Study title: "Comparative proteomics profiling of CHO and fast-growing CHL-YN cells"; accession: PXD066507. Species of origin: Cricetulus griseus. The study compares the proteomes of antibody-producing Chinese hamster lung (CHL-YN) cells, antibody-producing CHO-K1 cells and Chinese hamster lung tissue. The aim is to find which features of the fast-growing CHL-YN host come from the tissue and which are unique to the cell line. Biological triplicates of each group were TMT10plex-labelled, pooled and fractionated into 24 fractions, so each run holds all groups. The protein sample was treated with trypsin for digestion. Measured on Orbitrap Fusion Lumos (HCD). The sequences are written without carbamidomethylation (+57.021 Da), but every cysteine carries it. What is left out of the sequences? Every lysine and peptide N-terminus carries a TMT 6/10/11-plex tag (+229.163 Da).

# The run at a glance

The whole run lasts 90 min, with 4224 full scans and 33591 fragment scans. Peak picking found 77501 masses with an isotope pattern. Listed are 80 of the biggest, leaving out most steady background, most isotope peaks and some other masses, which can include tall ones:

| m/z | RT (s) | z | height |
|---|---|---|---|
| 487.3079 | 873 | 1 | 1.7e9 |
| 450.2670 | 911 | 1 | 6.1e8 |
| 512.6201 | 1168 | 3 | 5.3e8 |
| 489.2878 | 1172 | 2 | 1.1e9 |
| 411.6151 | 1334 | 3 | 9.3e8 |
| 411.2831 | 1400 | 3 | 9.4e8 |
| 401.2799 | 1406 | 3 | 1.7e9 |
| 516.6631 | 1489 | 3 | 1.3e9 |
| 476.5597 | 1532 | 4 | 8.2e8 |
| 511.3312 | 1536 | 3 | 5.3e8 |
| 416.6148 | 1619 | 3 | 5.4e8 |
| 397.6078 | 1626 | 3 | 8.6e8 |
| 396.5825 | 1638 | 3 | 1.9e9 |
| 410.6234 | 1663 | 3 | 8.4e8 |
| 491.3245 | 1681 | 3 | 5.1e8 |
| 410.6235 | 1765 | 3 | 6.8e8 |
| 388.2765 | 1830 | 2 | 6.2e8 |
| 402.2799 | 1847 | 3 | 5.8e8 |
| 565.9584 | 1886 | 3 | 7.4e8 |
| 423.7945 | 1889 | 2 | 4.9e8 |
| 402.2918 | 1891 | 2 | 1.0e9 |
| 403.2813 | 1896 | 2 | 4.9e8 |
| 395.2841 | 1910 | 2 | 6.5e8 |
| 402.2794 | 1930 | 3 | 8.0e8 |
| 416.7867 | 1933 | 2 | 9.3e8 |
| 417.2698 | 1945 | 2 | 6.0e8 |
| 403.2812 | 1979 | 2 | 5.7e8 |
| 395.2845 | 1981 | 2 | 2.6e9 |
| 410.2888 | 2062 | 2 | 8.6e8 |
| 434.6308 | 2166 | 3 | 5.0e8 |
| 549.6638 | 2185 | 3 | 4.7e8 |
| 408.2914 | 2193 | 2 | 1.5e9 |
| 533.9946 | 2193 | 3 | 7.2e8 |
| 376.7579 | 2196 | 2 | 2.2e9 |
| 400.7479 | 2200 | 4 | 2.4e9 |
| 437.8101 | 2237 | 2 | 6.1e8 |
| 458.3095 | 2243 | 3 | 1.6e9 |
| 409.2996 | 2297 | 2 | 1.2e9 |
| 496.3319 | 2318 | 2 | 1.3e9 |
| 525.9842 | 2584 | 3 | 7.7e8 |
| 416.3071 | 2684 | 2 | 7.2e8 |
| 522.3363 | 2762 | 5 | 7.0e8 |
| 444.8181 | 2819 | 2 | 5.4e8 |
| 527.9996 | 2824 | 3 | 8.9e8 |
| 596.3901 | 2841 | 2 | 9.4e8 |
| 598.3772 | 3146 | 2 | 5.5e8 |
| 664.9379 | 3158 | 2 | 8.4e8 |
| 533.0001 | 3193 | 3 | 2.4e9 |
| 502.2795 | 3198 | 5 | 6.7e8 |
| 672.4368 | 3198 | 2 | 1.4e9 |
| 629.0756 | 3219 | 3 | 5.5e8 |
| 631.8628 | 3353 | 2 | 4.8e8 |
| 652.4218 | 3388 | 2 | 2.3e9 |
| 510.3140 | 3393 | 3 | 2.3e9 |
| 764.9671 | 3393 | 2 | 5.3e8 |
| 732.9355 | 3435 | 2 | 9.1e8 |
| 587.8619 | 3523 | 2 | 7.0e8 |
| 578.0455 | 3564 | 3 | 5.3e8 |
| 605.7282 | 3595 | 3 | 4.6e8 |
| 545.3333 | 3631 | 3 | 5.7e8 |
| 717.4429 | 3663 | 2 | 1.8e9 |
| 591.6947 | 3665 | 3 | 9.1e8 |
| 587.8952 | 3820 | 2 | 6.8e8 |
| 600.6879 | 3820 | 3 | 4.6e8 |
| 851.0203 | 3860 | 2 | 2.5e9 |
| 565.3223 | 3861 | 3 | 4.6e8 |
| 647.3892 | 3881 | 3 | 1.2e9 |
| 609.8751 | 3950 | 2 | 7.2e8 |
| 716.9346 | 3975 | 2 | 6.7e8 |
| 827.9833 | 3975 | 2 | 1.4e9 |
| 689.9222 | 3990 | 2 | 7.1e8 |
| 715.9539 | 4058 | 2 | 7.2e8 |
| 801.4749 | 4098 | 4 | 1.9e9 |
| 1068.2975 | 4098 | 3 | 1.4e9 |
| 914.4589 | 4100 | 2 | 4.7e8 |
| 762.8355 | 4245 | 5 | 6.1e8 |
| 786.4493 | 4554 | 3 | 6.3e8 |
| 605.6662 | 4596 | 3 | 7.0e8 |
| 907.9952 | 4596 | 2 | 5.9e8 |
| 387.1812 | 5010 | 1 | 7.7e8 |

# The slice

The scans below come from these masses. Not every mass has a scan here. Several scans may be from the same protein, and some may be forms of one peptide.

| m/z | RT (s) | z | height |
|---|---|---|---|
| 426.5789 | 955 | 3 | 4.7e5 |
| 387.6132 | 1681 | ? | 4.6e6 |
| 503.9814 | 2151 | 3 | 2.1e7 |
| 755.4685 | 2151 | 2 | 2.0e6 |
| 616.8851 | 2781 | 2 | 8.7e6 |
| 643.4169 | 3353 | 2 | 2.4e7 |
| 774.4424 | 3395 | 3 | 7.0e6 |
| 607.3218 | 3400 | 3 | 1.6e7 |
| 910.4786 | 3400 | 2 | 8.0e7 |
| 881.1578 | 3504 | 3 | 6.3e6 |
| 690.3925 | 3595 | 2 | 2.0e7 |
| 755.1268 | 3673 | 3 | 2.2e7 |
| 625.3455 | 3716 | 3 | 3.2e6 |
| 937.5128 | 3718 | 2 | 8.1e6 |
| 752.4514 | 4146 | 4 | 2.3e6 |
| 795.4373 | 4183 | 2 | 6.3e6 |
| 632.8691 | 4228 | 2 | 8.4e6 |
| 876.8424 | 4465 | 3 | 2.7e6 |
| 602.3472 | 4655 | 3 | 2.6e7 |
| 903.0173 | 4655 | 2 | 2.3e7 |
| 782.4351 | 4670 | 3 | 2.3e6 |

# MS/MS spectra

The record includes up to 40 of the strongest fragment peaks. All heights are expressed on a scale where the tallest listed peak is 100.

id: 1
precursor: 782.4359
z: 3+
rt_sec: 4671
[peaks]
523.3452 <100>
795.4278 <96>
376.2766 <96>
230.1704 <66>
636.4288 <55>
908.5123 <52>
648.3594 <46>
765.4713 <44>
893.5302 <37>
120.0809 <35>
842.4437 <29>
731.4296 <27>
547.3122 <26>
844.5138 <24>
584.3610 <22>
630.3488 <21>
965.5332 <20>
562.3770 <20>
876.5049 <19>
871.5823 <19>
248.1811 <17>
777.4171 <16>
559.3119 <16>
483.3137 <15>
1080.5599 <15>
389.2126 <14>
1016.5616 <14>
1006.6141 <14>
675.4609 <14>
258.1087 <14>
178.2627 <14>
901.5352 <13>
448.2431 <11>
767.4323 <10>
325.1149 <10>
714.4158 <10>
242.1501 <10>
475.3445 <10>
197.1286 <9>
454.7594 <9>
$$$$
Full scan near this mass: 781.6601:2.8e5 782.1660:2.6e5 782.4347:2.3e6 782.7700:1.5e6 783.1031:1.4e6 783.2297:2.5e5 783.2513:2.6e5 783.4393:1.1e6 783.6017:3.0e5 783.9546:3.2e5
Sequence: MPTPWLAEMTSPVISVK
How sure: very likely, 90%
From: Coxsackievirus and adenovirus receptor homolog (Cxadr, A0A9J7GWX4)
Assignments: 230.1704 cleaved tag | 376.2766 y1 | 475.3445 y2 | 559.3119 b3 | 562.3770 y3 | 675.4609 y4 | 842.4437 b5 | 871.5823 y6

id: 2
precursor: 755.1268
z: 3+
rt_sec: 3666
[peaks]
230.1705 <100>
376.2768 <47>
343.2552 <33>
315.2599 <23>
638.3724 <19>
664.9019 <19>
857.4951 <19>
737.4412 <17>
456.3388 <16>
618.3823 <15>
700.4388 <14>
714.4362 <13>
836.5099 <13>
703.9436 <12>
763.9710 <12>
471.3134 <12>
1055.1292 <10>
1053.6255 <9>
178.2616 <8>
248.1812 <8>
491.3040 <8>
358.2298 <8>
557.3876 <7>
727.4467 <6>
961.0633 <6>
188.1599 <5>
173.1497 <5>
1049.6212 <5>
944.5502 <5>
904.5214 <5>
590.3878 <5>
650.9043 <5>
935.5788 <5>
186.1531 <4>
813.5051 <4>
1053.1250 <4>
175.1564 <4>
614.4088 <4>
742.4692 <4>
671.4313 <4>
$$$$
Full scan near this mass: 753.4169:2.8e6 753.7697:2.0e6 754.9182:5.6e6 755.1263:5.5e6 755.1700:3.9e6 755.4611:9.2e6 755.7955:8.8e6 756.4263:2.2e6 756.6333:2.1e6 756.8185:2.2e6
Sequence: ILTGGADKNVVVFDK
How sure: near certain, 99%
From: Pre-mRNA-processing factor 19 (Prpf19, A0A8C2LD13)
Assignments: 230.1705 cleaved tag | 315.2599 a1 | 343.2552 b1 | 376.2768 y1 | 456.3388 b2 | 491.3040 y2 | 557.3876 b3 | 614.4088 b4 | 638.3724 y3 | 664.9019 b9^2 | 671.4313 b5 | 703.9436 y8^2 | 714.4362 b10^2 | 737.4412 y4 | 742.4692 b6 | 763.9710 b11^2 | 813.5051 b12^2 | 836.5099 y5 | 857.4951 b7 | 904.5214 y13^2 | 935.5788 y6 | 944.5502 b14^2 | 961.0633 y14^2 | 1049.6212 y7

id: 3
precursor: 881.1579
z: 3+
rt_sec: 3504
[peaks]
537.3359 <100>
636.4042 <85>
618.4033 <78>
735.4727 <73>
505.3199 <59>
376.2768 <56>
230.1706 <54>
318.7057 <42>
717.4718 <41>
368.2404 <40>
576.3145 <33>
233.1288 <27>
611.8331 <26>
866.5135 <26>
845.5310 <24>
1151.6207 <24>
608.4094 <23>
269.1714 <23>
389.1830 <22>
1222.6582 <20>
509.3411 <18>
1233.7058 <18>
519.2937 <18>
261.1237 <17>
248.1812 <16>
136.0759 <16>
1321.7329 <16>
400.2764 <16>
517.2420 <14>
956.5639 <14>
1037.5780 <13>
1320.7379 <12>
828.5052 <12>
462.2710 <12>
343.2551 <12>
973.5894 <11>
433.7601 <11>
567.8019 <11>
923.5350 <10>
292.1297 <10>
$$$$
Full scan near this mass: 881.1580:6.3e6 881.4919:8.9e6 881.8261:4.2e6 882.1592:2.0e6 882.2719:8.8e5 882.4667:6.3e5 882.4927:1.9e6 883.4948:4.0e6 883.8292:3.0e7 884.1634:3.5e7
Sequence: LGHVVMGNNAVSPYQQVIEK
How sure: near certain, 99%
From: Eukaryotic translation initiation factor 3 subunit E (Eif3e, A0A8C2LQW5)
Assignments: 136.0759 immonium Y | 230.1706 cleaved tag | 233.1288 internal PY-CO | 261.1237 internal PY | 269.1714 b3^2 | 292.1297 internal YQ | 318.7057 b4^2 | 343.2551 b1 | 368.2404 b5^2 | 376.2768 y1 | 389.1830 internal PYQ | 400.2764 b2 | 433.7601 b6^2 | 462.2710 b7^2 | 505.3199 y2 | 509.3411 a3 | 517.2420 internal PYQQ | 519.2937 b8^2 | 537.3359 b3 | 567.8019 b9-NH3^2 | 576.3145 b9^2 | 608.4094 a4 | 611.8331 b10^2 | 618.4033 y3 | 636.4042 b4 | 717.4718 y4 | 735.4727 b5 | 828.5052 y5-NH3 | 845.5310 y5 | 866.5135 b6 | 923.5350 b7 | 956.5639 y6-NH3 | 973.5894 y6 | 1037.5780 b8 | 1151.6207 b9 | 1222.6582 b10 | 1233.7058 y8 | 1320.7379 y9 | 1321.7329 b11

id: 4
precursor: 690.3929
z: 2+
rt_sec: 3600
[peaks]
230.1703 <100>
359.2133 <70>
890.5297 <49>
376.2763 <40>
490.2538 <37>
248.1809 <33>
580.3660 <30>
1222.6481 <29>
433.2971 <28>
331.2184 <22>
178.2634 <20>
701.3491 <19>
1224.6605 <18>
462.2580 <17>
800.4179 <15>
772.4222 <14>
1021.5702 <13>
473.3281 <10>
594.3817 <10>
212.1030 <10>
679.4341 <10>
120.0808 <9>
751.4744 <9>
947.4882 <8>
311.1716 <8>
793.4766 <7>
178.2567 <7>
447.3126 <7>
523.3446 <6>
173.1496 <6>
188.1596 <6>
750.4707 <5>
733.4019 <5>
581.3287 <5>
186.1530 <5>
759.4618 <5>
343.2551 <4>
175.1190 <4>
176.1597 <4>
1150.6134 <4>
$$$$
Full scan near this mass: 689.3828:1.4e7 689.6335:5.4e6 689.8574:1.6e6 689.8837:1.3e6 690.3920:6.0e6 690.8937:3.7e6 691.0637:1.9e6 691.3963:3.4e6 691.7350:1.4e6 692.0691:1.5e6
Sequence: EMPNVFGK
How sure: near certain, 99%
From: EH domain-containing protein 4 (I79_003809, G3H0Y9)
Assignments: 120.0808 immonium F | 212.1030 internal PN | 230.1703 cleaved tag | 311.1716 internal PNV | 331.2184 a1 | 359.2133 b1 | 376.2763 y1 | 433.2971 y2 | 462.2580 a2 | 490.2538 b2 | 580.3660 y3 | 679.4341 y4 | 701.3491 b4 | 772.4222 a5 | 793.4766 y5 | 800.4179 b5 | 890.5297 y6 | 947.4882 b6 | 1021.5702 y7

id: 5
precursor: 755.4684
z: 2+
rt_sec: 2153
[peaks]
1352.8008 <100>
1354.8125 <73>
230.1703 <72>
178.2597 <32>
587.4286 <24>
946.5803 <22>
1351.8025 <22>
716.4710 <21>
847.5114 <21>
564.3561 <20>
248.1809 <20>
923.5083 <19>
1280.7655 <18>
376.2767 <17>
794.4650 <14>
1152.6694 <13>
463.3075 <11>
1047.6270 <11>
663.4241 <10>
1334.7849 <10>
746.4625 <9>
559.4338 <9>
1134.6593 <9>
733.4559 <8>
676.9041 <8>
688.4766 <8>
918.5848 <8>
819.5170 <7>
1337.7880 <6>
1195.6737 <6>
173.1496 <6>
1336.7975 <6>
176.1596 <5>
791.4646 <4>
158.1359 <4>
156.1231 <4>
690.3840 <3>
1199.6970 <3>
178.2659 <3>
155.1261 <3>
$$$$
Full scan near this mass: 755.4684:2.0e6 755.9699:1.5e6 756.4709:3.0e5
Sequence: KEMVTSK
How sure: near certain, 99%
From: EH domain-containing protein 4 (I79_003809, G3H0Y9)
Assignments: 230.1703 cleaved tag | 376.2767 y1 | 463.3075 y2 | 559.4338 a1 | 564.3561 y3 | 587.4286 b1 | 663.4241 y4 | 688.4766 a2 | 716.4710 b2 | 746.4625 precursor-H2O^2 | 794.4650 y5 | 819.5170 a3 | 847.5114 b3 | 918.5848 a4 | 923.5083 y6 | 946.5803 b4 | 1047.6270 b5 | 1134.6593 b6

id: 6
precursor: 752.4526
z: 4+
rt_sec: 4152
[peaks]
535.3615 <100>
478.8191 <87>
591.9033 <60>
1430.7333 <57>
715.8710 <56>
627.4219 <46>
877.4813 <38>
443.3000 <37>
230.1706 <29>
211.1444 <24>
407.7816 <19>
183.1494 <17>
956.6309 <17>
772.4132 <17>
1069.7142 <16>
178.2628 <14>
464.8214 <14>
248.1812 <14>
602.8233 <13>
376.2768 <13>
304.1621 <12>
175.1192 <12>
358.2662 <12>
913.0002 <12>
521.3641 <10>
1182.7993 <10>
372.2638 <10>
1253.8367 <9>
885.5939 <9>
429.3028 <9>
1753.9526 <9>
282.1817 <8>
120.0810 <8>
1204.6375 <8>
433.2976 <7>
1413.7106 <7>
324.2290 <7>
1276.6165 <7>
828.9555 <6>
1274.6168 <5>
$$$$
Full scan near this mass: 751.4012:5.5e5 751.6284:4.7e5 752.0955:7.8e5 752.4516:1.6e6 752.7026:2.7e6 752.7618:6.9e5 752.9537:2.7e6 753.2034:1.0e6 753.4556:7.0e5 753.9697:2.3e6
Sequence: KGVAAALLAPLLPEGVKEEEER
How sure: near certain, 99%
From: Formin-binding protein 4 (A0A8C2N581)
Assignments: 175.1192 y1 | 183.1494 internal PL-CO | 211.1444 internal PL | 230.1706 cleaved tag | 282.1817 internal LAP | 304.1621 y2 | 324.2290 internal PLL | 372.2638 b3^2 | 407.7816 b4^2 | 443.3000 b5^2 | 478.8191 b6^2 | 535.3615 b7^2 | 591.9033 b8^2 | 602.8233 y8^2 | 627.4219 b9^2 | 715.8710 y10^2 | 772.4132 y11^2 | 828.9555 y12^2 | 877.4813 y13^2 | 885.5939 b5 | 913.0002 y14^2 | 956.6309 b6 | 1069.7142 b7 | 1182.7993 b8 | 1204.6375 y8 | 1253.8367 b9 | 1413.7106 y10-NH3 | 1430.7333 y10 | 1753.9526 y13

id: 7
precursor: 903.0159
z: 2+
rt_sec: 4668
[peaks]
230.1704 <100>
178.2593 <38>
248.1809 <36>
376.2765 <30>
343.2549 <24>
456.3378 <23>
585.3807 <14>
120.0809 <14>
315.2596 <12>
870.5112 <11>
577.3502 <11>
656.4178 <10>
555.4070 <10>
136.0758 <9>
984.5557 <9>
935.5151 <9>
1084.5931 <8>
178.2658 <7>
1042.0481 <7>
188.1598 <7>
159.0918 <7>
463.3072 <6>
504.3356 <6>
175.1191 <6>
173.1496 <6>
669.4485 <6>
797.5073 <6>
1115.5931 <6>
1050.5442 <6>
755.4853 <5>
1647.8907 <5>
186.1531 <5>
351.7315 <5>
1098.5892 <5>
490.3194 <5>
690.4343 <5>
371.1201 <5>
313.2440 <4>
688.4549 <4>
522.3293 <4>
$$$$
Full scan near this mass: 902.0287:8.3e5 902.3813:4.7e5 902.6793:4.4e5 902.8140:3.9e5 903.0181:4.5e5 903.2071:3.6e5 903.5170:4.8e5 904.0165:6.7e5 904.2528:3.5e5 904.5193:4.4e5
Sequence: LIEAVDNMLSNK
How sure: near certain, 99%
From: EH domain-containing protein 4 (I79_003809, G3H0Y9)
Assignments: 230.1704 cleaved tag | 315.2596 a1 | 343.2549 b1 | 376.2765 y1 | 456.3378 b2 | 490.3194 y2 | 577.3502 y3 | 585.3807 b3 | 656.4178 b4 | 690.4343 y4 | 755.4853 b5 | 870.5112 b6 | 935.5151 y6 | 984.5557 b7 | 1050.5442 y7 | 1115.5931 b8

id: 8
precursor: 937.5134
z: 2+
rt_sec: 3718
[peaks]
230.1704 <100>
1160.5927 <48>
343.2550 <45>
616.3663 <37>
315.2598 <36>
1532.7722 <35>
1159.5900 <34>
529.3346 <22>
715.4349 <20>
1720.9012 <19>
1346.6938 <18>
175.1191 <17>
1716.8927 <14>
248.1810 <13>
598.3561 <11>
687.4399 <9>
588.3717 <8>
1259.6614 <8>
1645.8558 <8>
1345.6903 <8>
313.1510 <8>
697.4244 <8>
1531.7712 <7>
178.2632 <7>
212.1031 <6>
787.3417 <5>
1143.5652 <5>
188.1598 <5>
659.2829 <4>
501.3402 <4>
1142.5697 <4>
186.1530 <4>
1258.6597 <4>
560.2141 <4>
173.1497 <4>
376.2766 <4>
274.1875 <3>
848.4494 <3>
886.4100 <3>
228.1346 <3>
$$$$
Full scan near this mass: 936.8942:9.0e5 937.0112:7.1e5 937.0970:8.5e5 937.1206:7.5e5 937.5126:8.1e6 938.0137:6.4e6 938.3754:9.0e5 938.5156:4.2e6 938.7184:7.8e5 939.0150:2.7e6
Sequence: IWSVPNTSCVQVVR
How sure: very likely, 90%
From: Pre-mRNA-processing factor 19 (Prpf19, A0A8C2LD13)
Assignments: 175.1191 y1 | 212.1031 internal PN | 228.1346 internal VQ | 230.1704 cleaved tag | 274.1875 y2 | 313.1510 internal PNT | 315.2598 a1 | 343.2550 b1 | 501.3402 a2 | 529.3346 b2 | 560.2141 internal PNTSC | 588.3717 a3 | 598.3561 b3-H2O | 616.3663 b3 | 659.2829 internal PNTSCV | 687.4399 a4 | 697.4244 b4-H2O | 715.4349 b4 | 1142.5697 y10-NH3 | 1143.5652 y10-NH3 M+1 | 1159.5900 y10 | 1160.5927 y10 M+1 | 1258.6597 y11 | 1345.6903 y12 | 1531.7712 y13

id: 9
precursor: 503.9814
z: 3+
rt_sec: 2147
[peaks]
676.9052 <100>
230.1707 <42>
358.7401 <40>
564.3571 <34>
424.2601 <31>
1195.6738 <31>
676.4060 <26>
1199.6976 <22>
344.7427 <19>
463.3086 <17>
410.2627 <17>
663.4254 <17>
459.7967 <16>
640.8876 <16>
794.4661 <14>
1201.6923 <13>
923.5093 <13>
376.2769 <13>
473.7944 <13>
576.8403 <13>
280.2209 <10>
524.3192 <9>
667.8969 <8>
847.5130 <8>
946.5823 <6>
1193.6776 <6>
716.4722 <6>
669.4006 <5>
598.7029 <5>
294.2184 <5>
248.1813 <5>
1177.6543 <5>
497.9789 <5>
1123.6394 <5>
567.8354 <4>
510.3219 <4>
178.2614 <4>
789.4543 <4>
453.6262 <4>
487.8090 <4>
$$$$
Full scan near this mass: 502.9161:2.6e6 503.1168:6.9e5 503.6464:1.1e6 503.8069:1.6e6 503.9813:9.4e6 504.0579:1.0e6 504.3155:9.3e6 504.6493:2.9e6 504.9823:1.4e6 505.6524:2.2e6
The same neutral mass as scan 5, in a different charge state and at about the same time. The peaks in common include that scan's b3, b4, y1, y2, y3, y4, y5 and y6.
Sequence: KEMVTSK
How sure: near certain, 99%
From: EH domain-containing protein 4 (I79_003809, G3H0Y9)
Assignments: 230.1707 cleaved tag | 294.2184 b1^2 | 358.7401 b2^2 | 376.2769 y1 | 424.2601 b3^2 | 463.3086 y2 | 473.7944 b4^2 | 497.9789 precursor-H2O^3 | 524.3192 b5^2 | 564.3571 y3 | 567.8354 b6^2 | 663.4254 y4 | 716.4722 b2 | 794.4661 y5 | 847.5130 b3 | 923.5093 y6 | 946.5823 b4

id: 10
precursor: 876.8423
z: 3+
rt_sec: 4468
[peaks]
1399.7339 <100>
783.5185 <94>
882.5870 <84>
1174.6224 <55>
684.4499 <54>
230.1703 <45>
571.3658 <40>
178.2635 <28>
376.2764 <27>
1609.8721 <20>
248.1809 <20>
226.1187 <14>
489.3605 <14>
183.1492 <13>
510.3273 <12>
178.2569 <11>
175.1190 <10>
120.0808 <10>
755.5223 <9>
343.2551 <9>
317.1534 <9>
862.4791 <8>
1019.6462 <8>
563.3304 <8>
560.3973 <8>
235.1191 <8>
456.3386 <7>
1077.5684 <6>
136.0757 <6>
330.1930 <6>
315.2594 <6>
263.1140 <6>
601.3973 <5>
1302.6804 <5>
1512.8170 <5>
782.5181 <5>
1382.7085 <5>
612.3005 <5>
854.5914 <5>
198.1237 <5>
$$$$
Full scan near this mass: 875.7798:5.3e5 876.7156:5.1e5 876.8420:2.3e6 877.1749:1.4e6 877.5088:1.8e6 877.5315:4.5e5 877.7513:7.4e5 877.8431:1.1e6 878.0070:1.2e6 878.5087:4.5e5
Sequence: LLDLVVHPIPQPSQGLEFIQR
How sure: near certain, 99%
From: AT hook containing transcription factor 1 (Ahctf1, A0A8C2MCJ9)
Assignments: 120.0808 immonium F | 175.1190 y1 | 198.1237 internal PQ-CO | 226.1187 internal PQ | 230.1703 cleaved tag | 235.1191 internal HP | 315.2594 a1 | 343.2551 b1 | 456.3386 b2 | 510.3273 b7^2 | 563.3304 y4 | 571.3658 b3 | 612.3005 internal PSQGLE | 684.4499 b4 | 755.5223 a5 | 783.5185 b5 | 854.5914 a6 | 862.4791 y7 | 882.5870 b6 | 1019.6462 b7 | 1077.5684 y9 | 1174.6224 y10 | 1302.6804 y11 | 1382.7085 y12-NH3 | 1399.7339 y12 | 1512.8170 y13 | 1609.8721 y14

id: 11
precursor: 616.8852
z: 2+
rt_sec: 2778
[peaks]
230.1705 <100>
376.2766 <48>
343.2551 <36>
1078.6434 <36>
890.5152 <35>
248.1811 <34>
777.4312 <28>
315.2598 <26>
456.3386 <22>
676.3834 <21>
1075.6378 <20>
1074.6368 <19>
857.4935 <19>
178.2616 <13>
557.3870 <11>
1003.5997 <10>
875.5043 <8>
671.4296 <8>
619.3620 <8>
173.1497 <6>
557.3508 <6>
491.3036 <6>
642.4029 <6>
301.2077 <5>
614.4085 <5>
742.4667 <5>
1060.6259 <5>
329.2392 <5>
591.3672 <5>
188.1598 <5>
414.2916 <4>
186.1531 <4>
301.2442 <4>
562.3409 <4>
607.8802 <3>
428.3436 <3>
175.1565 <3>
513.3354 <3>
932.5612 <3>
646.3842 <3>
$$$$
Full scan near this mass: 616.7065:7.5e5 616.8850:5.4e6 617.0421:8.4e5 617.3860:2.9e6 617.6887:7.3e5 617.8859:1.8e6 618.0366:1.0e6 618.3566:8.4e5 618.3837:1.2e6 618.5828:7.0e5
Compared with scan 2, this peptide measures about 1030.60 Da lighter. The peaks in common include scan 2's b2, b3, b4, b5, b6, b7, y1 and y2.
Sequence: ILTGGADK
How sure: near certain, 99%
From: Pre-mRNA-processing factor 19 (Prpf19, A0A8C2LD13)
Assignments: 230.1705 cleaved tag | 315.2598 a1 | 343.2551 b1 | 376.2766 y1 | 428.3436 a2 | 456.3386 b2 | 491.3036 y2 | 557.3870 b3 | 562.3409 y3 | 607.8802 precursor-H2O^2 | 614.4085 b4 | 619.3620 y4 | 671.4296 b5 | 676.3834 y5 | 742.4667 b6 | 777.4312 y6 | 857.4935 b7 | 890.5152 y7

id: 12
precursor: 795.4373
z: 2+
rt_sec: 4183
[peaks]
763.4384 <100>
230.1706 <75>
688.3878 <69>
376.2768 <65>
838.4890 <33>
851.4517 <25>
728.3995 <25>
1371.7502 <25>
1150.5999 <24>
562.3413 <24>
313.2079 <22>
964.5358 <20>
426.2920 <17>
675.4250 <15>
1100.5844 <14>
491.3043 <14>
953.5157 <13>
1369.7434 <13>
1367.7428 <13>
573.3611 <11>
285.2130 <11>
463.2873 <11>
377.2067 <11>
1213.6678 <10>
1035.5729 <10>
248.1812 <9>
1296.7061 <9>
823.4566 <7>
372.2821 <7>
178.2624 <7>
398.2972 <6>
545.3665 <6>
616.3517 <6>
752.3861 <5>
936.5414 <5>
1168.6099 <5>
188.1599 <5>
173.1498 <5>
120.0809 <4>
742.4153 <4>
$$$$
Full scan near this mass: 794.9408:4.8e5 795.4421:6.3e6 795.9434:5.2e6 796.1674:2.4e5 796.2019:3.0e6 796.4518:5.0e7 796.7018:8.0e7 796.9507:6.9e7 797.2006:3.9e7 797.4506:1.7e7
Sequence: M(+15.99)LFDYLADK
How sure: near certain, 99%
From: Eukaryotic translation initiation factor 3 subunit E (Eif3e, A0A8C2LQW5)
Assignments: 120.0809 immonium F | 230.1706 cleaved tag | 376.2768 y1 | 377.2067 b1 | 426.2920 b2-CH4SO | 491.3043 y2 | 562.3413 y3 | 573.3611 b3-CH4SO | 675.4250 y4 | 688.3878 b4-CH4SO | 752.3861 b4 | 763.4384 precursor-CH4SO^2 | 838.4890 y5 | 851.4517 b5-CH4SO | 953.5157 y6 | 964.5358 b6-CH4SO | 1035.5729 b7-CH4SO | 1100.5844 y7 | 1150.5999 b8-CH4SO | 1213.6678 y8

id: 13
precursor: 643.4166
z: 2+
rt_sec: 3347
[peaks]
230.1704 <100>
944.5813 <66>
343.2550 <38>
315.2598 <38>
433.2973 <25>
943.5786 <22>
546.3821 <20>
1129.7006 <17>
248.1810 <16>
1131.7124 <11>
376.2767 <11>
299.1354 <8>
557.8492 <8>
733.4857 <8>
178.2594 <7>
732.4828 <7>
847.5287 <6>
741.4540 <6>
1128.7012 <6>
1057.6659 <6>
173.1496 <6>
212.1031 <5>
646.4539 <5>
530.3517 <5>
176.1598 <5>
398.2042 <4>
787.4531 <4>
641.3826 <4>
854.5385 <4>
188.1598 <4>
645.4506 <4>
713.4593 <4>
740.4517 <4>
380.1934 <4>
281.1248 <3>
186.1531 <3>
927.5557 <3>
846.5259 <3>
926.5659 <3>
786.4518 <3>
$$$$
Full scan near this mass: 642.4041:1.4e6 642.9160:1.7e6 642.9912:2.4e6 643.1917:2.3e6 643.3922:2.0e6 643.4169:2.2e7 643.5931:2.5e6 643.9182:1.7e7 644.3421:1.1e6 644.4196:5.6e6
Sequence: LPNSVLGK
How sure: near certain, 99%
From: EH domain-containing protein 4 (I79_003809, G3H0Y9)
Assignments: 230.1704 cleaved tag | 281.1248 internal PNS-H2O | 299.1354 internal PNS | 315.2598 a1 | 343.2550 b1 | 376.2767 y1 | 398.2042 internal PNSV | 433.2973 y2 | 546.3821 y3 | 641.3826 b4 | 645.4506 y4 | 732.4828 y5 | 740.4517 b5 | 846.5259 y6 | 943.5786 y7

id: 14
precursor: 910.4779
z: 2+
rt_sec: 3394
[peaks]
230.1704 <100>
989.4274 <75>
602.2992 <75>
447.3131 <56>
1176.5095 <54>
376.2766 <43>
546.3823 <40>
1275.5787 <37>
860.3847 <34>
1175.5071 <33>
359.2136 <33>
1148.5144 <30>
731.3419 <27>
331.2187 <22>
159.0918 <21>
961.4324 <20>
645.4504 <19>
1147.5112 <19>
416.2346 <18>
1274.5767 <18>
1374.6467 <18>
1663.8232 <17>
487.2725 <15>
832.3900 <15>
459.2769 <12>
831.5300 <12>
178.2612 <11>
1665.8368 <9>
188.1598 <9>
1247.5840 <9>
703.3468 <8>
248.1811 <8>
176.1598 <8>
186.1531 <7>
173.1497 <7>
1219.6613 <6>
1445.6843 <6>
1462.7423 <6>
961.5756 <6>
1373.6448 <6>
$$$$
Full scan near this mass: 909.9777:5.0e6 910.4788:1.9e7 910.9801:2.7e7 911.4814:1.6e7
Sequence: EGADEEEWVVAK
How sure: near certain, 99%
From: EH domain-containing protein 4 (I79_003809, G3H0Y9)
Assignments: 159.0918 immonium W | 230.1704 cleaved tag | 331.2187 a1 | 359.2136 b1 | 376.2766 y1 | 416.2346 b2 | 447.3131 y2 | 459.2769 a3 | 487.2725 b3 | 546.3823 y3 | 602.2992 b4 | 645.4504 y4 | 703.3468 a5 | 731.3419 b5 | 831.5300 y5 | 832.3900 a6 | 860.3847 b6 | 961.4324 a7 | 989.4274 b7 | 1147.5112 a8 | 1175.5071 b8 | 1274.5767 b9 | 1373.6448 b10

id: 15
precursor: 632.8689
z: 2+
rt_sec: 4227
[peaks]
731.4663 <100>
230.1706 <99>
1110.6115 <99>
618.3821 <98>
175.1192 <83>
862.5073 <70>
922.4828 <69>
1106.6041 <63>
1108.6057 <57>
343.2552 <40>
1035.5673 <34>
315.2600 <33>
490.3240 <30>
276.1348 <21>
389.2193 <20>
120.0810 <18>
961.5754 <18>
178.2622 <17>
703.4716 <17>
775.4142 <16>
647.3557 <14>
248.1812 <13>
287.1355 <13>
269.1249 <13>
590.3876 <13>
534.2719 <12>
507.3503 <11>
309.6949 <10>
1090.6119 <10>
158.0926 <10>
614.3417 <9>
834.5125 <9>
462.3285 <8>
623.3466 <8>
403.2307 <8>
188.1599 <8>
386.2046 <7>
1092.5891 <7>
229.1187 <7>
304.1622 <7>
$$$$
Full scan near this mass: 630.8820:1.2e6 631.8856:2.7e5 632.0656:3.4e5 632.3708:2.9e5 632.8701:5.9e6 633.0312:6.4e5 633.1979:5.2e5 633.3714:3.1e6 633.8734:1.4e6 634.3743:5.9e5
Sequence: LFQLMVER
How sure: near certain, 99%
From: Lectin, mannose-binding 2 (Lman2, G3H177)
Assignments: 120.0810 immonium F | 158.0926 y1-NH3 | 175.1192 y1 | 229.1187 internal VE | 230.1706 cleaved tag | 276.1348 internal FQ | 287.1355 y2-NH3 | 304.1622 y2 | 315.2600 a1 | 343.2552 b1 | 386.2046 y3-NH3 | 389.2193 internal FQL | 403.2307 y3 | 462.3285 a2 | 490.3240 b2 | 534.2719 y4 | 590.3876 a3 | 618.3821 b3 | 647.3557 y5 | 703.4716 a4 | 731.4663 b4 | 775.4142 y6 | 834.5125 a5 | 862.5073 b5 | 922.4828 y7 | 961.5754 b6 | 1090.6119 b7

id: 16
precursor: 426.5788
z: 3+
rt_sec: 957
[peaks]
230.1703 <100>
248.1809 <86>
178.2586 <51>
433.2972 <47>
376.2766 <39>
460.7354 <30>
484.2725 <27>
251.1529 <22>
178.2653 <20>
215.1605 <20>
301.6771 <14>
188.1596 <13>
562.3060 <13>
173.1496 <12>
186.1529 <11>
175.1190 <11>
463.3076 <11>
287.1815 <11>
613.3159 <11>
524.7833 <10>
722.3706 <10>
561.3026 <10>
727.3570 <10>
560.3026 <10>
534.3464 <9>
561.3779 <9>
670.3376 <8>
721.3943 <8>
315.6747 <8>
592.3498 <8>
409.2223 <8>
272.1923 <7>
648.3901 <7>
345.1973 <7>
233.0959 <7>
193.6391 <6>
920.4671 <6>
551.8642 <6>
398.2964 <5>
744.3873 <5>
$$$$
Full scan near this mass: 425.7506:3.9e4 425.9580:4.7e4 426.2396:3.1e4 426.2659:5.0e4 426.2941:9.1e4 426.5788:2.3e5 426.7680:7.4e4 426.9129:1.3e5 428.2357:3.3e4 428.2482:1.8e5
Sequence: RDEGGTGK
How sure: near certain, 99%
From: AT hook containing transcription factor 1 (Ahctf1, A0A8C2MCJ9)
Assignments: 193.6391 b1^2 | 230.1703 cleaved tag | 251.1529 b2^2 | 287.1815 y4-H2O^2 | 315.6747 b3^2 | 376.2766 y1 | 433.2972 y2 | 484.2725 b2-NH3 | 534.3464 y3 | 613.3159 b3-NH3 | 648.3901 y5 | 670.3376 b4-NH3 | 727.3570 b5-NH3 | 744.3873 b5

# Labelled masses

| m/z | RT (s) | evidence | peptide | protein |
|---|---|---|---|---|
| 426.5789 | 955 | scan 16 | RDEGGTGK | Ahctf1 |
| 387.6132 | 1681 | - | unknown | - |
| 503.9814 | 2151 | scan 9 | KEMVTSK | EH domain-containing protein 4 (G3H0Y9) |
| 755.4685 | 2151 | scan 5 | KEMVTSK | EH domain-containing protein 4 (G3H0Y9) |
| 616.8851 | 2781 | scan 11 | ILTGGADK | Prpf19 |
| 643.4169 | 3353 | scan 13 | LPNSVLGK | EH domain-containing protein 4 (G3H0Y9) |
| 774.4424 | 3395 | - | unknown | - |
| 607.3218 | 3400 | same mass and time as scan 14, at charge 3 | EGADEEEWVVAK | EH domain-containing protein 4 (G3H0Y9) |
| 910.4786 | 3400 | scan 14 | EGADEEEWVVAK | EH domain-containing protein 4 (G3H0Y9) |
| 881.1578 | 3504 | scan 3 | LGHVVMGNNAVSPYQQVIEK | Eif3e |
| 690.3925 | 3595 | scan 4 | EMPNVFGK | EH domain-containing protein 4 (G3H0Y9) |
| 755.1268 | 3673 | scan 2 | ILTGGADKNVVVFDK | Prpf19 |
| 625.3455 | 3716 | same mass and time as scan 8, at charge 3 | IWSVPNTSCVQVVR | Prpf19 |
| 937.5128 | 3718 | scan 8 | IWSVPNTSCVQVVR | Prpf19 |
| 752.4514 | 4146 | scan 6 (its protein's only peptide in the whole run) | KGVAAALLAPLLPEGVKEEEER | Formin-binding protein 4 (A0A8C2N581) (rests on one peptide) |
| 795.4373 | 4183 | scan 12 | M(+15.99)LFDYLADK | Eif3e |
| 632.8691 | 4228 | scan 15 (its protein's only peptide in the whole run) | LFQLMVER | Lman2 (rests on one peptide) |
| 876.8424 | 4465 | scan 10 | LLDLVVHPIPQPSQGLEFIQR | Ahctf1 |
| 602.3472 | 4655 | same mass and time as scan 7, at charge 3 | LIEAVDNMLSNK | EH domain-containing protein 4 (G3H0Y9) |
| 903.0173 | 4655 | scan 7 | LIEAVDNMLSNK | EH domain-containing protein 4 (G3H0Y9) |
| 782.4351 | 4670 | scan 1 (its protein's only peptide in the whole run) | MPTPWLAEMTSPVISVK | Cxadr (rests on one peptide) |

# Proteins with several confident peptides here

- Scans 2, 8 and 11: 3 peptides of Pre-mRNA-processing factor 19 (Prpf19, A0A8C2LD13). These scans cover residues 235-249 and 288-301 of its 502 residues.
- Scans 3 and 12: 2 peptides of Eukaryotic translation initiation factor 3 subunit E (Eif3e, A0A8C2LQW5). These scans cover residues 112-120 and 388-407 of its 445 residues.
- Scans 4, 5, 7, 9, 13 and 14: 5 peptides of EH domain-containing protein 4 (I79_003809, G3H0Y9). These scans cover residues 407-414, 468-479, 522-533 and 559-573 of its 628 residues.
- Scans 10 and 16: 2 peptides of AT hook containing transcription factor 1 (Ahctf1, A0A8C2MCJ9). These scans cover residues 742-749 and 1117-1137 of its 2241 residues.